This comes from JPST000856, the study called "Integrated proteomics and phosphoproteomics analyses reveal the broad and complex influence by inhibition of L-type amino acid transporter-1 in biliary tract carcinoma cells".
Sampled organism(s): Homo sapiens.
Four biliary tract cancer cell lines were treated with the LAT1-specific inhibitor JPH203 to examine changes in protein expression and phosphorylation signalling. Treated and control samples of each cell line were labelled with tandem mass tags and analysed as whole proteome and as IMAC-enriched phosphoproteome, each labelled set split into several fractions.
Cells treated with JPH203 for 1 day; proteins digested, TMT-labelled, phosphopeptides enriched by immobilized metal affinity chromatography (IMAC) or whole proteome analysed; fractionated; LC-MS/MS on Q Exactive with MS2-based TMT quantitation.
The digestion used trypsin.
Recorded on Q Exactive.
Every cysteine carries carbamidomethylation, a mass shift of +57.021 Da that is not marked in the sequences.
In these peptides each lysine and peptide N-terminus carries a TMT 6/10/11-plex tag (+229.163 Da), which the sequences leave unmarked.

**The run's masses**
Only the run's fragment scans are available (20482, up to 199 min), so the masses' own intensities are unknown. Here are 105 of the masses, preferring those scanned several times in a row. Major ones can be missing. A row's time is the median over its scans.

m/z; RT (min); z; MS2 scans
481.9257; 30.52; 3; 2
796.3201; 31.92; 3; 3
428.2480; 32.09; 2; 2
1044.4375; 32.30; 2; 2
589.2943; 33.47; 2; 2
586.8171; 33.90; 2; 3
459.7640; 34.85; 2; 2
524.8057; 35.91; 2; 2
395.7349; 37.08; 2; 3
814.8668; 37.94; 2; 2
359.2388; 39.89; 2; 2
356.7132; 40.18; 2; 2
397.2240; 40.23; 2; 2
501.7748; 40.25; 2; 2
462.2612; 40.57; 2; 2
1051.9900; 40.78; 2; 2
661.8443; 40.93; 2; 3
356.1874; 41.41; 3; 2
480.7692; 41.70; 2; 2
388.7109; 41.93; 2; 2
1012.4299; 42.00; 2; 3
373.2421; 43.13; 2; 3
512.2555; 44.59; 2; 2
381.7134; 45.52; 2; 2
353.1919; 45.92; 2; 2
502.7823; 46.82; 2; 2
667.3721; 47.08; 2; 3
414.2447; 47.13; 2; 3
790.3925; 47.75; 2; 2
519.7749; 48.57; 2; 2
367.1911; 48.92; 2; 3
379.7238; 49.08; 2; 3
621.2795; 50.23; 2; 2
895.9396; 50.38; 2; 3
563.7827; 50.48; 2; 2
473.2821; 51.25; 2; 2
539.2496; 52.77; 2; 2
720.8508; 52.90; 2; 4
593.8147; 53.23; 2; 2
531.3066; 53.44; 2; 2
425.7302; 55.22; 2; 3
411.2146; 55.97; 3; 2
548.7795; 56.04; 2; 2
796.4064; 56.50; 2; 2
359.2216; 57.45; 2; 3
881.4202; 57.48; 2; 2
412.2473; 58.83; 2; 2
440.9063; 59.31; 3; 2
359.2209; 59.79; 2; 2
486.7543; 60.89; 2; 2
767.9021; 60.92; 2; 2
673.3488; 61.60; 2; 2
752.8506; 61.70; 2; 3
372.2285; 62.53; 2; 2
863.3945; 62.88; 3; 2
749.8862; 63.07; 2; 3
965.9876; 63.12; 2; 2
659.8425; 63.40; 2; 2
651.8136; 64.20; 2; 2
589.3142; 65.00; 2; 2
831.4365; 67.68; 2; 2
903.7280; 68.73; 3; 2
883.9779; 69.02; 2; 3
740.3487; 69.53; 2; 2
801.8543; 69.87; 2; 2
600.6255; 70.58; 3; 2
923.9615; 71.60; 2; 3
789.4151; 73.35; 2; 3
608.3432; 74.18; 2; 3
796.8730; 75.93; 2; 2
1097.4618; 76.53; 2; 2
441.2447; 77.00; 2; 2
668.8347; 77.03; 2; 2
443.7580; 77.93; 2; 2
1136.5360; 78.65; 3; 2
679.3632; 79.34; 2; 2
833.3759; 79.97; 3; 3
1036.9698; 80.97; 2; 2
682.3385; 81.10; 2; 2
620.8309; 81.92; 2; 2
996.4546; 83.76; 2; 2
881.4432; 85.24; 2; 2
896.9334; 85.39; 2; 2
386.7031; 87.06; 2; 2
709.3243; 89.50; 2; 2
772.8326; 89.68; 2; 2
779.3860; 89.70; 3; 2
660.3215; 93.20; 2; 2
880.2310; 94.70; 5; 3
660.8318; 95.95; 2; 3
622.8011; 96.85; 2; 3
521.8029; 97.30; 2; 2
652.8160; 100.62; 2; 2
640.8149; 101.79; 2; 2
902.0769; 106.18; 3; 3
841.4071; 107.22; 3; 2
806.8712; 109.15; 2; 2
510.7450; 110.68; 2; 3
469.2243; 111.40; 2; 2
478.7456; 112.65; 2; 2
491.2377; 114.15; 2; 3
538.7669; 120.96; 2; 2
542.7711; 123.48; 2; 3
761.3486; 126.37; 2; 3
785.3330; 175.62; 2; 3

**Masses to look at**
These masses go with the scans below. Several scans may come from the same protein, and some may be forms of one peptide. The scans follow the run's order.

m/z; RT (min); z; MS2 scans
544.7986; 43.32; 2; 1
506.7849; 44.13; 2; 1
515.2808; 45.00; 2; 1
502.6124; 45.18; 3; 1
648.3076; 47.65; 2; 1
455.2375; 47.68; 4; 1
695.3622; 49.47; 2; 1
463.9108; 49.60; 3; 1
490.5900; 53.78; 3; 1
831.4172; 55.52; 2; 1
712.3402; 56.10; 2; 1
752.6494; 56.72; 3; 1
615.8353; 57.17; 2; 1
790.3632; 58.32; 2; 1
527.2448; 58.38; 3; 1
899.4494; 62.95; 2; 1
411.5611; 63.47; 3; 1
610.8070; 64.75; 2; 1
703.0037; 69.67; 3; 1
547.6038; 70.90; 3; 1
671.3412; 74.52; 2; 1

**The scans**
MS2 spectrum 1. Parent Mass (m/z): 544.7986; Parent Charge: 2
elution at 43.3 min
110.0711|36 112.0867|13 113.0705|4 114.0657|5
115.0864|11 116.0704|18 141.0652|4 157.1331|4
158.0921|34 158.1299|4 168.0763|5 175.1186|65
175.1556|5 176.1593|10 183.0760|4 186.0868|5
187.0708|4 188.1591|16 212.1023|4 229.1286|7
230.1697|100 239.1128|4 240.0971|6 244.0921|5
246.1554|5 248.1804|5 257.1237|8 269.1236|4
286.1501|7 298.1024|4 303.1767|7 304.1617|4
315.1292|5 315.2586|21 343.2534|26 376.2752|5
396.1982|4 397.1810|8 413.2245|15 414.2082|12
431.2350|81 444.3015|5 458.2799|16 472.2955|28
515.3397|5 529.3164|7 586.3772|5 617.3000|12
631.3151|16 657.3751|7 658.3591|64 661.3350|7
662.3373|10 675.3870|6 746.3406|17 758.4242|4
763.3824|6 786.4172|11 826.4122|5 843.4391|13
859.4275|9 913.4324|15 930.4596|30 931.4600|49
Likeliest peptide: IEADQGAR
Probability correct: 0.99
Protein: Complement C3 (C3, Q2UVX4, Bos taurus), a common contaminant
Fragment annotation:
112.0867  immonium R-NH3
158.0921  y1-NH3
175.1186  y1
186.0868  internal QG
187.0708  internal AD
229.1286  y2-NH3
230.1697  intact tag
244.0921  internal DQ
246.1554  y2
257.1237  internal QGA
286.1501  y3-NH3
303.1767  y3
315.1292  internal ADQ
315.2586  a1
343.2534  b1
413.2245  y4-H2O
414.2082  y4-NH3
431.2350  y4
444.3015  a2
472.2955  b2
515.3397  a3
617.3000  y6
658.3591  b4
746.3406  y7
758.4242  a5
786.4172  b5
826.4122  b6-NH3
843.4391  b6

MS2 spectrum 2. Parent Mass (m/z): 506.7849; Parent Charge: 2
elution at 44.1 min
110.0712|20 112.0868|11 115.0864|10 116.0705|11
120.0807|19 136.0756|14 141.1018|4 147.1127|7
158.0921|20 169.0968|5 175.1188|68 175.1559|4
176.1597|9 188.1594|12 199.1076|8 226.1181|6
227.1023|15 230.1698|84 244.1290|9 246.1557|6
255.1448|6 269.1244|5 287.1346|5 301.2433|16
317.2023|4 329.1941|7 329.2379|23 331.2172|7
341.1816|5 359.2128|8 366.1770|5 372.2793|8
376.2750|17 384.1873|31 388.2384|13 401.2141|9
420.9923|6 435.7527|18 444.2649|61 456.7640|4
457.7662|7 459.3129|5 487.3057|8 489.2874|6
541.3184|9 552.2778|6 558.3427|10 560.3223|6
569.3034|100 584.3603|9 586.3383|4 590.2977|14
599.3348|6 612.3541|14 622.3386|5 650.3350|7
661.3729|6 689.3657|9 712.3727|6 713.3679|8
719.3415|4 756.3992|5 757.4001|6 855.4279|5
Likeliest peptide: VDPAPER
Probability correct: 0.90
Protein: Zinc finger protein 316 (ZNF316, A6NFI3)
Fragment annotation:
112.0868  immonium R-NH3
141.1018  internal PA-CO
158.0921  y1-NH3
169.0968  internal PA
175.1188  y1
199.1076  internal PE-CO
227.1023  internal PE
230.1698  intact tag
287.1346  y2-NH3
301.2433  a1
329.2379  b1
384.1873  y3-NH3
401.2141  y3
444.2649  b2
541.3184  b3
552.2778  y5-NH3
569.3034  y5
584.3603  a4
612.3541  b4

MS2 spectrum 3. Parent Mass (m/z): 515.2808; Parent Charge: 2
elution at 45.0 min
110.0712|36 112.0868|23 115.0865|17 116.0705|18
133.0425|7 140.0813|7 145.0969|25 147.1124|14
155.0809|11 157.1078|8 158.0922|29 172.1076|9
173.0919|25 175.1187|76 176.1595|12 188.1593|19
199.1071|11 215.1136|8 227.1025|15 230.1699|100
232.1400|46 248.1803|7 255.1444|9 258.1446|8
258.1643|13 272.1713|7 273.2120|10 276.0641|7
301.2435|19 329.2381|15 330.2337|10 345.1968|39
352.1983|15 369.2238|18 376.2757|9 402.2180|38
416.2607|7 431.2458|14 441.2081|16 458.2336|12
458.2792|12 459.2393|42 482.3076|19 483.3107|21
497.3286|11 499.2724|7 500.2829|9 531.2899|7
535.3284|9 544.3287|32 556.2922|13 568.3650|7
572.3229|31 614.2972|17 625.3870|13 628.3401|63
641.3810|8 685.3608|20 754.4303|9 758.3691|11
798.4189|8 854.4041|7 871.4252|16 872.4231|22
Likeliest peptide: DNIPEGR
Probability correct: 0.60
Protein: Complement C3 (C3, Q2UVX4, Bos taurus), a common contaminant, if the peptide is right
Fragment annotation:
112.0868  immonium R-NH3
157.1078  y1-H2O
158.0922  y1-NH3
175.1187  y1
215.1136  y2-NH3
230.1699  intact tag
232.1400  y2
345.1968  b1
431.2458  a2
441.2081  y4-NH3
458.2336  y4
459.2393  b2
544.3287  a3
572.3229  b3
685.3608  y6
798.4189  b5

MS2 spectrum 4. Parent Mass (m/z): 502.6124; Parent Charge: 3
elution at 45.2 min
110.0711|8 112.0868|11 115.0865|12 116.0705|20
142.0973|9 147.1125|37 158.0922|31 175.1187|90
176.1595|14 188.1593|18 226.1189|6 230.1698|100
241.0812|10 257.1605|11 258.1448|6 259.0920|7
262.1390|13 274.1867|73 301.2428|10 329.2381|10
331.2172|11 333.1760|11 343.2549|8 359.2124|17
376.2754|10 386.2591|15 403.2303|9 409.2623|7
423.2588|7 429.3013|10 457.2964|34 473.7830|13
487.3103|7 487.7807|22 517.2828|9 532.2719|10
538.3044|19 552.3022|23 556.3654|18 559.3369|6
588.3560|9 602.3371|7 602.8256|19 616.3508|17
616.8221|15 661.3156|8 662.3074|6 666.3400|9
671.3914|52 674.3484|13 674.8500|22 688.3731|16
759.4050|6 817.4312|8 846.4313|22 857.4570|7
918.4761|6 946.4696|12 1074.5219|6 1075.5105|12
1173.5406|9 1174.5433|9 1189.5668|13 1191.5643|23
Likeliest peptide: EKEEEEVR
Probability correct: 0.99
Protein: DnaJ homolog subfamily C member 2 (DNAJC2, Q99543)
Fragment annotation:
112.0868  immonium R-NH3
158.0922  y1-NH3
175.1187  y1
230.1698  intact tag
257.1605  y2-NH3
274.1867  y2
331.2172  a1
359.2124  b1
403.2303  y3
423.2588  b3++
487.7807  b4++
532.2719  y4
552.3022  b5++
616.3508  internal KEE
616.8221  b6++
661.3156  y5

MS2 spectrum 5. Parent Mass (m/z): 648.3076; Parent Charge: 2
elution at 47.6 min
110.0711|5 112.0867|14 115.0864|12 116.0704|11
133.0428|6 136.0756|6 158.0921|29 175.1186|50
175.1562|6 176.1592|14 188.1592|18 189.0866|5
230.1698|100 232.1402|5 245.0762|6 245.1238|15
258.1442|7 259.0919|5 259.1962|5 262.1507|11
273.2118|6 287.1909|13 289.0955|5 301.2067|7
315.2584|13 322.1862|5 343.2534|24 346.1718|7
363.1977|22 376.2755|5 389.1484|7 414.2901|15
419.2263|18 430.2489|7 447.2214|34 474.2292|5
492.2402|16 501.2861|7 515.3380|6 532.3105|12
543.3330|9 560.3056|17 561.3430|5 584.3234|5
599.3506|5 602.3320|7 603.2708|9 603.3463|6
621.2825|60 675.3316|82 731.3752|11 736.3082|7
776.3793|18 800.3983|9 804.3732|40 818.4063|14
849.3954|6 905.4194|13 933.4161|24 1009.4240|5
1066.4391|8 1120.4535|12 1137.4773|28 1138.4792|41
Likeliest peptide: GCLDEETSR
Probability correct: 0.99
Protein: Plectin (PLEC, Q15149)
Fragment annotation:
112.0867  immonium R-NH3
133.0428  immonium C(cam)
158.0921  y1-NH3
175.1186  y1
189.0866  internal TS
230.1698  intact tag
245.0762  internal DE
245.1238  y2-NH3
259.0919  internal EE
259.1962  a1
262.1507  y2
287.1909  b1
346.1718  y3-NH3
363.1977  y3
389.1484  internal CLD
419.2263  a2
447.2214  b2
474.2292  y4-H2O
492.2402  y4
532.3105  a3
560.3056  b3
603.2708  y5-H2O
621.2825  y5
675.3316  b4
736.3082  y6
776.3793  a5
804.3732  b5
849.3954  y7
905.4194  a6
933.4161  b6
1009.4240  y8

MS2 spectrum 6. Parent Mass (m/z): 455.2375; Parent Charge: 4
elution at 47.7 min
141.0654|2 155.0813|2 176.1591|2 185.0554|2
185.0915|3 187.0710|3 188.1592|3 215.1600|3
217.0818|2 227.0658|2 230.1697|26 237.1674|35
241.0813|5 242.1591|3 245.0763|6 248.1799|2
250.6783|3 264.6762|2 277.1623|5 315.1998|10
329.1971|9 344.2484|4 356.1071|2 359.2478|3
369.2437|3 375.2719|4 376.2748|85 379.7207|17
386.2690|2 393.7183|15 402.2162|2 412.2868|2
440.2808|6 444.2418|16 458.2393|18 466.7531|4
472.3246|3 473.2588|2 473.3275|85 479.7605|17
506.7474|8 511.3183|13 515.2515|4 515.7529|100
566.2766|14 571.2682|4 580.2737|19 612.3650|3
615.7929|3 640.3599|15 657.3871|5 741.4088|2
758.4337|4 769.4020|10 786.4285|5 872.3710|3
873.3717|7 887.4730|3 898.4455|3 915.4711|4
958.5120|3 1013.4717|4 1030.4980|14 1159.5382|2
Likeliest peptide: RAAEEEDEADPK
Probability correct: 0.99
Protein: Parathymosin (PTMS, P20962)
Fragment annotation:
187.0710  internal AD
217.0818  internal ED-CO
227.0658  internal ED-H2O
230.1697  intact tag
237.1674  y2++
245.0763  internal ED
264.6762  b3++
329.1971  b4++
359.2478  y1-NH3
376.2748  y1
386.2690  b1
393.7183  b5++
440.2808  b2-NH3
458.2393  b6++
473.3275  y2
506.7474  b7-H2O++
511.3183  b3-NH3
515.7529  b7++
571.2682  b8-H2O++
580.2737  b8++
615.7929  b9++
640.3599  b4-NH3
657.3871  b4
758.4337  a5
769.4020  b5-NH3
786.4285  b5
887.4730  a6
898.4455  b6-NH3
915.4711  b6
1013.4717  b7-NH3
1030.4980  b7
1159.5382  b8

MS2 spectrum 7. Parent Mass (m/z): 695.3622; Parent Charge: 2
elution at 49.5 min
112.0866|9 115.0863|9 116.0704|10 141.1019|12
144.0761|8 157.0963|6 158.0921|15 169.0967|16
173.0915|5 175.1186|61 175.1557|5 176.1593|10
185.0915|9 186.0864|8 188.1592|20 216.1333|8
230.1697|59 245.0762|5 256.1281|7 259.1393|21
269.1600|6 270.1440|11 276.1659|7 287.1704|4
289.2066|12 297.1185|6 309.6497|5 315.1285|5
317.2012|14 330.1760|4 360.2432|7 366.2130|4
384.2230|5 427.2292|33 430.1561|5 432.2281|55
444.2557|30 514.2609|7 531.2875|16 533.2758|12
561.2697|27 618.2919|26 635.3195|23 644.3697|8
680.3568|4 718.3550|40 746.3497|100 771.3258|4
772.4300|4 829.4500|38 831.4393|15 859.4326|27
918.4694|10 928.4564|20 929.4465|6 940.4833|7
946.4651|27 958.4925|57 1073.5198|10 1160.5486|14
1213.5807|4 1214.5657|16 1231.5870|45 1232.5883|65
Likeliest peptide: SDEGQLSPATR
Probability correct: 0.99
Protein: Plectin (PLEC, Q15149)
Fragment annotation:
112.0866  immonium R-NH3
141.1019  internal PA-CO
157.0963  internal SP-CO
158.0921  y1-NH3
169.0967  internal PA
173.0915  internal AT
175.1186  y1
185.0915  internal SP
186.0864  internal GQ
230.1697  intact tag
245.0762  internal DE
256.1281  internal SPA
259.1393  y2-NH3
270.1440  internal PAT
276.1659  y2
289.2066  a1
297.1185  internal EGQ-H2O
315.1285  internal EGQ
317.2012  b1
330.1760  y3-NH3
427.2292  y4-NH3
430.1561  internal DEGQ
432.2281  b2
444.2557  y4
514.2609  y5-NH3
531.2875  y5
533.2758  a3
561.2697  b3
618.2919  b4
644.3697  y6
718.3550  a5
746.3497  b5
772.4300  y7
829.4500  y8
831.4393  a6
859.4326  b6
918.4694  a7
928.4564  b7-H2O
929.4465  b7-NH3
940.4833  y9-H2O
946.4651  b7
958.4925  y9
1073.5198  y10

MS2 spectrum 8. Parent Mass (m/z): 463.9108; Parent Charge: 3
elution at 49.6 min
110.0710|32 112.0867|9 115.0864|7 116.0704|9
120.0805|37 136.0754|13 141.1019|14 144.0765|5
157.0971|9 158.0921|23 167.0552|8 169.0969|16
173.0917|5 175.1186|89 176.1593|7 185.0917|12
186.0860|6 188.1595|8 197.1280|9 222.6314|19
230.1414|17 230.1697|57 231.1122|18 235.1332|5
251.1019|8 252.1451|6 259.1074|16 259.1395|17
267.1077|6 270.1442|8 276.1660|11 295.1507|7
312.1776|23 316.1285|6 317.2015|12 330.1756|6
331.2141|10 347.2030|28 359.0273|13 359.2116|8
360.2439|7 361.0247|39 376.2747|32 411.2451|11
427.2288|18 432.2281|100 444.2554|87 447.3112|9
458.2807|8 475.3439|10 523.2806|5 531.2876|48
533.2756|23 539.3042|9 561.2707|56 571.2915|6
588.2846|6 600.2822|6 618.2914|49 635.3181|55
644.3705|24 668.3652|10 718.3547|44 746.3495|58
The same neutral mass as scan 7, in a different charge state and at about the same time. Shared peaks include scan 7's b3, b4, b5, y1, y2, y4, y5 and y6.
Likeliest peptide: SDEGQLSPATR
Probability correct: 0.99
Protein: Plectin (PLEC, Q15149)
Fragment annotation:
112.0867  immonium R-NH3
141.1019  internal PA-CO
157.0971  internal SP-CO
158.0921  y1-NH3
169.0969  internal PA
173.0917  internal AT
175.1186  y1
185.0917  internal SP
186.0860  internal GQ
222.6314  y4++
230.1697  intact tag
259.1395  y2-NH3
270.1442  internal PAT
276.1660  y2
317.2015  b1
330.1756  y3-NH3
347.2030  y3
427.2288  y4-NH3
432.2281  b2
444.2554  y4
531.2876  y5
533.2756  a3
561.2707  b3
600.2822  b4-H2O
618.2914  b4
644.3705  y6
718.3547  a5
746.3495  b5

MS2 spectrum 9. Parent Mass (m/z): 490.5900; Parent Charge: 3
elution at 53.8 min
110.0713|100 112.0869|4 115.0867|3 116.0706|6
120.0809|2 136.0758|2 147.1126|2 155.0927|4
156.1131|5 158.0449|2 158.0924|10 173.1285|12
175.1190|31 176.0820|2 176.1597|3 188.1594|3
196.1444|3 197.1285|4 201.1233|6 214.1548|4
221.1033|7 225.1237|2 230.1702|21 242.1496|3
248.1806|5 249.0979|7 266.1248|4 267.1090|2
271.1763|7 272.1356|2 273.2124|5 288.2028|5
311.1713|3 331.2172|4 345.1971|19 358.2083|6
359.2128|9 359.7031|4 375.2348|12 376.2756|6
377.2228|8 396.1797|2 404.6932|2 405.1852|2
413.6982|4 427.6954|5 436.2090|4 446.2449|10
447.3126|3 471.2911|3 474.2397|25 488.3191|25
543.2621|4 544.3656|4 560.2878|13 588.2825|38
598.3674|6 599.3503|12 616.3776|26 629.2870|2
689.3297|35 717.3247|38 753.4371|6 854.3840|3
Likeliest peptide: DENEHQLSLR
Probability correct: 0.99
Protein: Nucleophosmin (NPM1, P06748)
Fragment annotation:
110.0713  immonium H
112.0869  immonium R-NH3
158.0924  y1-NH3
173.1285  internal LS-CO
175.1190  y1
201.1233  internal LS
214.1548  internal QL-CO
230.1702  intact tag
242.1496  internal QL
249.0979  internal EH-H2O
266.1248  internal HQ
267.1090  internal EH
271.1763  y2-NH3
288.2028  y2
345.1971  b1
358.2083  y3-NH3
375.2348  y3
377.2228  y6++
427.6954  b5++
446.2449  a2
471.2911  y4-NH3
474.2397  b2
488.3191  y4
560.2878  a3
588.2825  b3
598.3674  y5-H2O
599.3503  y5-NH3
616.3776  y5
689.3297  a4
717.3247  b4
753.4371  y6
854.3840  b5

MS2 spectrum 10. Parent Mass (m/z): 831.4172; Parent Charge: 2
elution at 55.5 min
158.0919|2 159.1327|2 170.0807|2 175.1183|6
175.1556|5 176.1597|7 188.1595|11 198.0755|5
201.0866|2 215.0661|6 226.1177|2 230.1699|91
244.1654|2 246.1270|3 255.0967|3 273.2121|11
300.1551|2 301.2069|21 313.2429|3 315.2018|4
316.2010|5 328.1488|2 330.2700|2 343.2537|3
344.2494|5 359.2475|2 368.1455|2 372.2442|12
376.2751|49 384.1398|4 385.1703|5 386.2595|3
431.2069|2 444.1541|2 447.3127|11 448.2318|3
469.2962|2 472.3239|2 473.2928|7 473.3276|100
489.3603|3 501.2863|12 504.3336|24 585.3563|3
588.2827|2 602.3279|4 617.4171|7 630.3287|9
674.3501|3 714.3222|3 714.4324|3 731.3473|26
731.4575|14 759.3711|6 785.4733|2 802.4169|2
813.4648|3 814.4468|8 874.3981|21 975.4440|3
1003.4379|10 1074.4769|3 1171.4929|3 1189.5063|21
Compared with scan 6, this peptide measures about 156.10 Da lighter. The peaks in common include that scan's y1 and y2. Shifted by that mass: that scan's b4 to 501.2863 (b3 here), b5 to 630.3287 (b4 here), b6 to 759.3711 (b5 here), b7 to 874.3981 (b6 here), b8 to 1003.4379 (b7 here).
Likeliest peptide: AAEEEDEADPK
Probability correct: 0.99
Protein: Parathymosin (PTMS, P20962)
Fragment annotation:
201.0866  internal AE
230.1699  intact tag
273.2121  a1
301.2069  b1
344.2494  a2
359.2475  y1-NH3
372.2442  b2
376.2751  y1
473.2928  a3
473.3276  y2
501.2863  b3
630.3287  b4
759.3711  b5
874.3981  b6
975.4440  a7
1003.4379  b7
1074.4769  b8
1171.4929  b9-H2O
1189.5063  b9

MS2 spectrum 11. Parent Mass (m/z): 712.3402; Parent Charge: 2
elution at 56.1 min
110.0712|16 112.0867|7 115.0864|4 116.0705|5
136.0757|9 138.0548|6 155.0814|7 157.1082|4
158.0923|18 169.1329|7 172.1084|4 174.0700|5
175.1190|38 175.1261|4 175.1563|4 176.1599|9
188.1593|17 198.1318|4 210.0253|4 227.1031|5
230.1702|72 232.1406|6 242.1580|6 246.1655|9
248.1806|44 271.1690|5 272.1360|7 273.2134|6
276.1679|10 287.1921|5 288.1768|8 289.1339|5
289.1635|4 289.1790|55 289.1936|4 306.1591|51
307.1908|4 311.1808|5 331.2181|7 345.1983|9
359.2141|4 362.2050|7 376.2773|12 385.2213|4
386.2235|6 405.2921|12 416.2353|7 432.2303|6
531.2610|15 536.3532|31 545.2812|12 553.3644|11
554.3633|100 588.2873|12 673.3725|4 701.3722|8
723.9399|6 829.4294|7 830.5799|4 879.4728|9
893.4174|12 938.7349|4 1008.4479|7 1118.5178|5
Likeliest peptide: ADDGLQSSDMR
Probability correct: 0.99
Protein: Protocadherin Fat 4 (FAT4, Q6V0I7)
Fragment annotation:
112.0867  immonium R-NH3
157.1082  y1-H2O
158.0923  y1-NH3
175.1190  y1
230.1702  intact tag
273.2134  a1
289.1339  y2-NH3
306.1591  y2
416.2353  b2
531.2610  b3
588.2873  b4
673.3725  a5
701.3722  b5
829.4294  b6
893.4174  y8
1008.4479  y9
1118.5178  b9

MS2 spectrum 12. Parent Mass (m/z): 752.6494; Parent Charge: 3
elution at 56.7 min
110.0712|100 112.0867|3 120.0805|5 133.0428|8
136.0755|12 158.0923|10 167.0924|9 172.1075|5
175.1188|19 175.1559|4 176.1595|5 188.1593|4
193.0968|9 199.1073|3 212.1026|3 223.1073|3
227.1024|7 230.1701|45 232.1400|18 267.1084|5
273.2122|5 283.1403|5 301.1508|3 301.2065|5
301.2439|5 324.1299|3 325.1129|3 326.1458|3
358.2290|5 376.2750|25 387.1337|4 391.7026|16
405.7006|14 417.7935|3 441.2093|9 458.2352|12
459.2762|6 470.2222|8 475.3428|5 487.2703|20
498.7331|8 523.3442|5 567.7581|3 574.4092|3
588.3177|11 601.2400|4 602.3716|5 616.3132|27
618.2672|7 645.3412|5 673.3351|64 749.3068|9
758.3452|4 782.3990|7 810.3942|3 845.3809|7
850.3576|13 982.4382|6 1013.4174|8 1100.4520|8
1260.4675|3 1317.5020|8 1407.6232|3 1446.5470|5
Likeliest peptide: AGEEGHEGCSYTMCPEGR
Probability correct: 0.99
Protein: Tensin-2 (TNS2, Q63HR2)
Fragment annotation:
110.0712  immonium H
112.0867  immonium R-NH3
133.0428  immonium C(cam)
136.0755  immonium Y
158.0923  y1-NH3
175.1188  y1
199.1073  internal PE-CO
227.1024  internal PE
230.1701  intact tag
232.1400  y2
267.1084  internal HE
273.2122  a1
301.2065  b1
324.1299  internal EGH
358.2290  b2
387.1337  internal CPE
405.7006  b6++
441.2093  y4-NH3
458.2352  y4
459.2762  a3
470.2222  b7++
487.2703  b3
498.7331  b8++
588.3177  a4
601.2400  y5-NH3
616.3132  b4
618.2672  y5
645.3412  a5
673.3351  b5
749.3068  y6
782.3990  a6
810.3942  b6
850.3576  y7
1013.4174  y8
1100.4520  y9
1317.5020  y11
1446.5470  y12

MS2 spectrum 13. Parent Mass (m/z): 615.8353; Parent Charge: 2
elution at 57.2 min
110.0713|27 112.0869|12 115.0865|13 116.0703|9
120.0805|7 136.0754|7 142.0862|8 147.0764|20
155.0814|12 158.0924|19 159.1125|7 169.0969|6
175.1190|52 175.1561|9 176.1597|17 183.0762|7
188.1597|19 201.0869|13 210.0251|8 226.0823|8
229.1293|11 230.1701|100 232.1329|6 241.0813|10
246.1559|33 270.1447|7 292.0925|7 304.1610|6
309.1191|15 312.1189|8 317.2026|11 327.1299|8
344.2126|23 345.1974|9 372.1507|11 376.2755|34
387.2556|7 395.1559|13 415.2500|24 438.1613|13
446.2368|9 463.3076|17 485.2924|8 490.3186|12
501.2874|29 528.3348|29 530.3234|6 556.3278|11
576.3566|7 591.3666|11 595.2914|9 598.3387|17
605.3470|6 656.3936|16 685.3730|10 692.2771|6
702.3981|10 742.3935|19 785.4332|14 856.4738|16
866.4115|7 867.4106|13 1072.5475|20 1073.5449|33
Likeliest peptide: NALQEAEAR
Probability correct: 0.99
Protein: Histone-lysine N-methyltransferase NSD2 (NSD2, O96028)
Fragment annotation:
112.0869  immonium R-NH3
158.0924  y1-NH3
175.1190  y1
229.1293  y2-NH3
230.1701  intact tag
246.1559  y2
344.2126  b1
387.2556  a2
415.2500  b2
446.2368  y4
528.3348  b3
656.3936  b4
785.4332  b5
856.4738  b6

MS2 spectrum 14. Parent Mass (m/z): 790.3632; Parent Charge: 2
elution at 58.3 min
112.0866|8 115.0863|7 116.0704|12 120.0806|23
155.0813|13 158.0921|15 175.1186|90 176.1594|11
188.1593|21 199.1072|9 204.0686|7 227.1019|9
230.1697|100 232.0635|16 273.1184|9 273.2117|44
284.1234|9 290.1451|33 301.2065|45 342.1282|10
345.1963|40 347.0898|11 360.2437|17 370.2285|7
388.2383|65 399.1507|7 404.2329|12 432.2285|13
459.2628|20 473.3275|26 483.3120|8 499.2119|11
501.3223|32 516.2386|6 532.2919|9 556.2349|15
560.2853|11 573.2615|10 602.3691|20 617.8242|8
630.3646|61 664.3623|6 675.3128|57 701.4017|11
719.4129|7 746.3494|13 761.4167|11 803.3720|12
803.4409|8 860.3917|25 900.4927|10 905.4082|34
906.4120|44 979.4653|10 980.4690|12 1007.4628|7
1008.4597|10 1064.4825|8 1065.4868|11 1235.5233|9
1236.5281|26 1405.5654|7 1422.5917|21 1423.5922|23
Likeliest peptide: DSQDAGGFGPEDR
Probability correct: 0.99
Protein: Plectin (PLEC, Q15149)
Fragment annotation:
112.0866  immonium R-NH3
120.0806  immonium F
158.0921  y1-NH3
175.1186  y1
230.1697  intact tag
273.1184  y2-NH3
284.1234  internal GPE
290.1451  y2
342.1282  internal PED
345.1963  b1
399.1507  internal GPED
404.2329  a2
432.2285  b2
499.2119  y4-NH3
516.2386  y4
532.2919  a3
556.2349  y5-NH3
560.2853  b3
573.2615  y5
675.3128  b4
746.3494  b5
803.3720  b6
860.3917  b7
905.4082  y9
979.4653  a8
980.4690  a8 isotope
1007.4628  b8
1064.4825  b9
1235.5233  y12

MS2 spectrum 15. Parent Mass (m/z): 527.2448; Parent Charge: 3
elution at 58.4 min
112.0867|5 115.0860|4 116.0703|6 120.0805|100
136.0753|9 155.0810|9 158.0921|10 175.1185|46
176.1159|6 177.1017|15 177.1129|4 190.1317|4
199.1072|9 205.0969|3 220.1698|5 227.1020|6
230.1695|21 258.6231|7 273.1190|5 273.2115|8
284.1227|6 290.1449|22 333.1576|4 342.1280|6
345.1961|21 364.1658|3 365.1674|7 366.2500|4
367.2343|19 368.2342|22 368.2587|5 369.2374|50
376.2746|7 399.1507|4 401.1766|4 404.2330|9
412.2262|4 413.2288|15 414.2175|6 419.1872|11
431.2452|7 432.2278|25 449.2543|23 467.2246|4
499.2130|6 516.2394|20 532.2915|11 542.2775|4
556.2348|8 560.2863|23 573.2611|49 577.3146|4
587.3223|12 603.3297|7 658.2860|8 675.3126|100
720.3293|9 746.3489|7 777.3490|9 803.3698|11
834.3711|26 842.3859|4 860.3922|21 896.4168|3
The same neutral mass as scan 14, at another charge and at about the same time. Recurring here: that scan's b4, b5, b6, b7, y1, y2, y4 and y5.
Likeliest peptide: DSQDAGGFGPEDR
Probability correct: 0.99
Protein: Plectin (PLEC, Q15149)
Fragment annotation:
112.0867  immonium R-NH3
120.0805  immonium F
155.0810  internal GP
158.0921  y1-NH3
175.1185  y1
177.1017  internal GF-CO
199.1072  internal PE-CO
205.0969  internal GF
227.1020  internal PE
230.1695  intact tag
258.6231  y4++
273.1190  y2-NH3
284.1227  internal GPE
290.1449  y2
333.1576  internal AGGF
342.1280  internal PED
345.1961  b1
399.1507  internal GPED
401.1766  y3-H2O
404.2330  a2
414.2175  b2-H2O
419.1872  y3
432.2278  b2
499.2130  y4-NH3
516.2394  y4
532.2915  a3
542.2775  b3-H2O
556.2348  y5-NH3
560.2863  b3
573.2611  y5
658.2860  b4-NH3
675.3126  b4
720.3293  y6
746.3489  b5
777.3490  y7
803.3698  b6
834.3711  y8
842.3859  b7-H2O
860.3922  b7

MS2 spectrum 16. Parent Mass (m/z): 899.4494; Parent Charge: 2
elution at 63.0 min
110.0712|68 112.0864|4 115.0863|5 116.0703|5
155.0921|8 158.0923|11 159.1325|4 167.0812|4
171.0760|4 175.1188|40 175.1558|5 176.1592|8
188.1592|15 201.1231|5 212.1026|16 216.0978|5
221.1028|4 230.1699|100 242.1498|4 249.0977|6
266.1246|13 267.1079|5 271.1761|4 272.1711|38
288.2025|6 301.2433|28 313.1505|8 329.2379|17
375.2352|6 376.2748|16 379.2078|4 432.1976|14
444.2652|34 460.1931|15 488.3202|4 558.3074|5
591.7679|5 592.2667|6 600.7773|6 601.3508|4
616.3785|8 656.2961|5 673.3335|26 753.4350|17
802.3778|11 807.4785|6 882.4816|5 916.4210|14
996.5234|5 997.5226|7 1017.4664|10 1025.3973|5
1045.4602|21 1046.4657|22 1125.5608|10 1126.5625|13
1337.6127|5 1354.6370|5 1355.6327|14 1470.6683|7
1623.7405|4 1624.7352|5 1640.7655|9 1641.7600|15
Relative to scan 9, the neutral mass is about 328.14 Da heavier. The peaks in common include that scan's y1, y2, y3, y4, y5 and y6. Shifted by that mass, divided by the ion's charge: scan 9's b1 to 673.3335 (b4 here), b2 to 802.3778 (b5 here), b3 to 916.4210 (b6 here), b4 to 1045.4602 (b7 here), b5++ to 591.7679 (b8++ here).
Likeliest peptide: VDNDENEHQLSLR
Probability correct: 0.99
Protein: Nucleophosmin (NPM1, P06748)
Fragment annotation:
110.0712  immonium H
112.0864  immonium R-NH3
158.0923  y1-NH3
175.1188  y1
201.1231  internal LS
230.1699  intact tag
242.1498  internal QL
249.0977  internal EH-H2O
266.1246  internal HQ
267.1079  internal EH
271.1761  y2-NH3
288.2025  y2
301.2433  a1
329.2379  b1
375.2352  y3
379.2078  internal HQL
444.2652  b2
488.3202  y4
558.3074  b3
591.7679  b8++
592.2667  b8++ isotope
616.3785  y5
673.3335  b4
753.4350  y6
802.3778  b5
882.4816  y7
916.4210  b6
996.5234  y8
1017.4664  a7
1045.4602  b7
1046.4657  b7 isotope
1125.5608  y9
1126.5625  y9 isotope
1337.6127  y11-NH3
1354.6370  y11

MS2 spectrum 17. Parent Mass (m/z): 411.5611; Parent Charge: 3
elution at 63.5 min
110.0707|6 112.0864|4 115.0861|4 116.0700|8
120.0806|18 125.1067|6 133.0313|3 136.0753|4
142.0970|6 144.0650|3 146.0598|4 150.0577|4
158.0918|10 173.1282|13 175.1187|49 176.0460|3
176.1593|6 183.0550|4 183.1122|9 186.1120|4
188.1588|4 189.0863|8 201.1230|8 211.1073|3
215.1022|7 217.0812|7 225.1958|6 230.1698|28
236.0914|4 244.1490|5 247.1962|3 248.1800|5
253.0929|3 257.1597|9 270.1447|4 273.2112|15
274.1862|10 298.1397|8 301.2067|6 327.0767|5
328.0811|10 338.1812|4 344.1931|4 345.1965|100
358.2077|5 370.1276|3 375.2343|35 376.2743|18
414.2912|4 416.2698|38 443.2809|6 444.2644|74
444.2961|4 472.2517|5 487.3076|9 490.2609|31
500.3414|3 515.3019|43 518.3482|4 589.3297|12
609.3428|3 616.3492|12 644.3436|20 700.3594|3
Likeliest peptide: DVAEVDTVR
Probability correct: 0.99
Protein: Plectin (PLEC, Q15149)
Fragment annotation:
112.0864  immonium R-NH3
158.0918  y1-NH3
173.1282  internal TV-CO
175.1187  y1
183.1122  internal TV-H2O
189.0863  internal DT-CO
201.1230  internal TV
215.1022  internal VD
217.0812  internal DT
230.1698  intact tag
257.1597  y2-NH3
274.1862  y2
345.1965  b1
358.2077  y3-NH3
375.2343  y3
416.2698  a2
444.2644  b2
472.2517  y4-H2O
487.3076  a3
490.2609  y4
515.3019  b3
589.3297  y5
616.3492  a4
644.3436  b4
700.3594  y6-H2O

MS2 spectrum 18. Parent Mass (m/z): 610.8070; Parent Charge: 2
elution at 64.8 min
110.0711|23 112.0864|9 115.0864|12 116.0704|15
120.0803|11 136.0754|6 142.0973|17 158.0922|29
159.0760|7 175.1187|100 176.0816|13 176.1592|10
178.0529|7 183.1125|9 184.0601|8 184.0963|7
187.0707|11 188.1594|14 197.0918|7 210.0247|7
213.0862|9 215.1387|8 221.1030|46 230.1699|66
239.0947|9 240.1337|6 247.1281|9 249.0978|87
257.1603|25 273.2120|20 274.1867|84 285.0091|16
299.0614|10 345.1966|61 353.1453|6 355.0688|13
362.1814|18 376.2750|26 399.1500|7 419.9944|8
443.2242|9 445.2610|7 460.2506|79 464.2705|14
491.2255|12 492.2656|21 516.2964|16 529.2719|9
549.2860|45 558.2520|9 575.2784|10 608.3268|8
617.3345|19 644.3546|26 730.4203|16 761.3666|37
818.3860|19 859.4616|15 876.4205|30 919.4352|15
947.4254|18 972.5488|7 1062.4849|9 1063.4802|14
Likeliest peptide: DFGPN(deam)GEVR
Probability correct: 0.99
Protein: Protocadherin Fat 4 (FAT4, Q6V0I7)
Fragment annotation:
112.0864  immonium R-NH3
120.0803  immonium F
158.0922  y1-NH3
159.0760  internal GE-CO
175.1187  y1
187.0707  internal GE
213.0862  internal PN(deam)
230.1699  intact tag
257.1603  y2-NH3
274.1867  y2
345.1966  b1
399.1500  internal PN(deam)GE
443.2242  y4-NH3
460.2506  y4
464.2705  a2
492.2656  b2
549.2860  b3
558.2520  y5-NH3
575.2784  y5
761.3666  b5
818.3860  b6
876.4205  y8
919.4352  a7
947.4254  b7

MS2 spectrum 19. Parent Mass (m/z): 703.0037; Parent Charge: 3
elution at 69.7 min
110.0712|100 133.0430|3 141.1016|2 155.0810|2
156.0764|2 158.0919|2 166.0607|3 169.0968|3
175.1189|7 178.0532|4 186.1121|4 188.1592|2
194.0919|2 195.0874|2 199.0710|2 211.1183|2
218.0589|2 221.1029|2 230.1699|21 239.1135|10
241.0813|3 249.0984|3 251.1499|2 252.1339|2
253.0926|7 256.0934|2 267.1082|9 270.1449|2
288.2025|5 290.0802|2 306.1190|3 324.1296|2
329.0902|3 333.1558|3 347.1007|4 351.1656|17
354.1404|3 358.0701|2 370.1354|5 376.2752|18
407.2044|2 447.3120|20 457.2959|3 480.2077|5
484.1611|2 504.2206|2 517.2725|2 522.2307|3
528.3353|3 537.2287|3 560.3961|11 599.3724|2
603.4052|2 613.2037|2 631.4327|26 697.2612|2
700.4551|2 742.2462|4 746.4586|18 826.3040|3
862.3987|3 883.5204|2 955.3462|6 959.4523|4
Likeliest peptide: no reliable match

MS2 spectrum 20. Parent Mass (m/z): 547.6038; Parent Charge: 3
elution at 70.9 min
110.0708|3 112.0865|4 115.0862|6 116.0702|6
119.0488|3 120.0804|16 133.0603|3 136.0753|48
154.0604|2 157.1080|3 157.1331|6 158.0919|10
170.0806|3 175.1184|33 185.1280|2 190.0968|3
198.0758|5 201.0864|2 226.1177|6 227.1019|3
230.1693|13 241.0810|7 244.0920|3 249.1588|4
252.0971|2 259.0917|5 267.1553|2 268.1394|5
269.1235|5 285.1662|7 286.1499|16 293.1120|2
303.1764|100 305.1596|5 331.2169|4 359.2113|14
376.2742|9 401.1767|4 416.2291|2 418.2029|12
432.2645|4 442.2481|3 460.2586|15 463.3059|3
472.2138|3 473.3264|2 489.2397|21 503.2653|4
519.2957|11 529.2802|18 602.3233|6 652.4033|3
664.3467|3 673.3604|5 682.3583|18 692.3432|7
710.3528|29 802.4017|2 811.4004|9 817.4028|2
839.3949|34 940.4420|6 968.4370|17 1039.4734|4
Likeliest peptide: ETSYEEALAN(deam)QR
Probability correct: 0.99
Protein: Ribosome-binding protein 1 (RRBP1, Q9P2E9)
Fragment annotation:
112.0865  immonium R-NH3
136.0753  immonium Y
157.1080  y1-H2O
157.1331  internal AL-CO
158.0919  y1-NH3
175.1184  y1
185.1280  internal AL
201.0864  internal EA
230.1693  intact tag
241.0810  internal EE-H2O
244.0920  internal N(deam)Q
259.0917  internal EE
285.1662  y2-H2O
286.1499  y2-NH3
293.1120  internal YE
303.1764  y2
331.2169  a1
359.2113  b1
401.1767  y3-NH3
418.2029  y3
432.2645  a2
442.2481  b2-H2O
460.2586  b2
472.2138  y4-NH3
489.2397  y4
519.2957  a3
529.2802  b3-H2O
602.3233  y5
673.3604  y6
682.3583  a4
692.3432  b4-H2O
710.3528  b4
802.4017  y7
811.4004  a5
839.3949  b5
940.4420  a6
968.4370  b6
1039.4734  b7

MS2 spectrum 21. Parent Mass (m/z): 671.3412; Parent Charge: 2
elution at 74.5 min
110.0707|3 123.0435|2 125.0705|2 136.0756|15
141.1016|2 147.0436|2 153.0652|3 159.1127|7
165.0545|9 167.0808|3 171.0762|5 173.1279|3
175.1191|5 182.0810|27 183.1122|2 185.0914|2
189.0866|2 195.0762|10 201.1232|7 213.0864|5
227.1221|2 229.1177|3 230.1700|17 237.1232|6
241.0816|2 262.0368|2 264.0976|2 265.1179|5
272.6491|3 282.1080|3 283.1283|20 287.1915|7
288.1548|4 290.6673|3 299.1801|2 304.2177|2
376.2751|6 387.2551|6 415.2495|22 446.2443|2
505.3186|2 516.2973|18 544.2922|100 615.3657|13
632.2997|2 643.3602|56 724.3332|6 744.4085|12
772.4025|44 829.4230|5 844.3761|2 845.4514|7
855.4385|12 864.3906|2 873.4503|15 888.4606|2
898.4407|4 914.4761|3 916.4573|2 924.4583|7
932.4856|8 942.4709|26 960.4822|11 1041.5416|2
Likeliest peptide: GQEVETSVTY
Probability correct: 0.99
Protein: Cytochrome b5 type B (CYB5B, O43169)
Fragment annotation:
136.0756  immonium Y
171.0762  internal TS-H2O
173.1279  internal VT-CO
182.0810  y1
183.1122  internal VT-H2O
189.0866  internal TS
201.1232  internal VT
229.1177  internal EV
230.1700  intact tag
265.1179  y2-H2O
283.1283  y2
287.1915  b1
288.1548  internal TSV
387.2551  a2
415.2495  b2
516.2973  a3
544.2922  b3
615.3657  a4
643.3602  b4
744.4085  a5
772.4025  b5
845.4514  a6
855.4385  b6-H2O
873.4503  b6
932.4856  a7
942.4709  b7-H2O
960.4822  b7
1041.5416  b8-H2O

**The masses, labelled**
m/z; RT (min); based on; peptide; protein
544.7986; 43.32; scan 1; IEADQGAR; C3 of Bos taurus, a contaminant
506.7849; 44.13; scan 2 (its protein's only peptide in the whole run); VDPAPER; ZNF316 (rests on one peptide)
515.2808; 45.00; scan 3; DNIPEGR (uncertain); C3 of Bos taurus, a contaminant, if the peptide is right
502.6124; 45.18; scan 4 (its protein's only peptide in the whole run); EKEEEEVR; DNAJC2 (rests on one peptide)
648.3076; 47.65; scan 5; GCLDEETSR; PLEC
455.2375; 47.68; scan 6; RAAEEEDEADPK; PTMS
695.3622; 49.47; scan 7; SDEGQLSPATR; PLEC
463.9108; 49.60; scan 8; SDEGQLSPATR; PLEC
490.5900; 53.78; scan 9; DENEHQLSLR; NPM1
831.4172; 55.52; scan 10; AAEEEDEADPK; PTMS
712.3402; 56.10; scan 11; ADDGLQSSDMR; FAT4
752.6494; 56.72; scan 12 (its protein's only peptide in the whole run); AGEEGHEGCSYTMCPEGR; TNS2 (rests on one peptide)
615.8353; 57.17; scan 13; NALQEAEAR; NSD2
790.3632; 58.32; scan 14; DSQDAGGFGPEDR; PLEC
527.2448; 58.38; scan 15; DSQDAGGFGPEDR; PLEC
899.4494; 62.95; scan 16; VDNDENEHQLSLR; NPM1
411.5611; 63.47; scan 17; DVAEVDTVR; PLEC
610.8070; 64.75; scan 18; DFGPN(deam)GEVR; FAT4
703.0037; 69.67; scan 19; no label; -
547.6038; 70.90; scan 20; ETSYEEALAN(deam)QR; RRBP1
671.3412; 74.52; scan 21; GQEVETSVTY; CYB5B

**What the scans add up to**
- Scans 5, 7, 8, 14, 15 and 17: 4 peptides of Plectin (PLEC, Q15149). These scans cover residues 714-724, 1076-1088, 3146-3154 and 3298-3306 of its 4684 residues.
- Scans 6 and 10: 2 peptides of Parathymosin (PTMS, P20962). These scans cover residues 81-92 of its 102 residues.
- Scans 9 and 16: 2 peptides of Nucleophosmin (NPM1, P06748). These scans cover residues 33-45 of its 294 residues.
- Scans 11 and 18: 2 peptides of Protocadherin Fat 4 (FAT4, Q6V0I7). These scans cover residues 1128-1136 and 1816-1826 of its 4981 residues.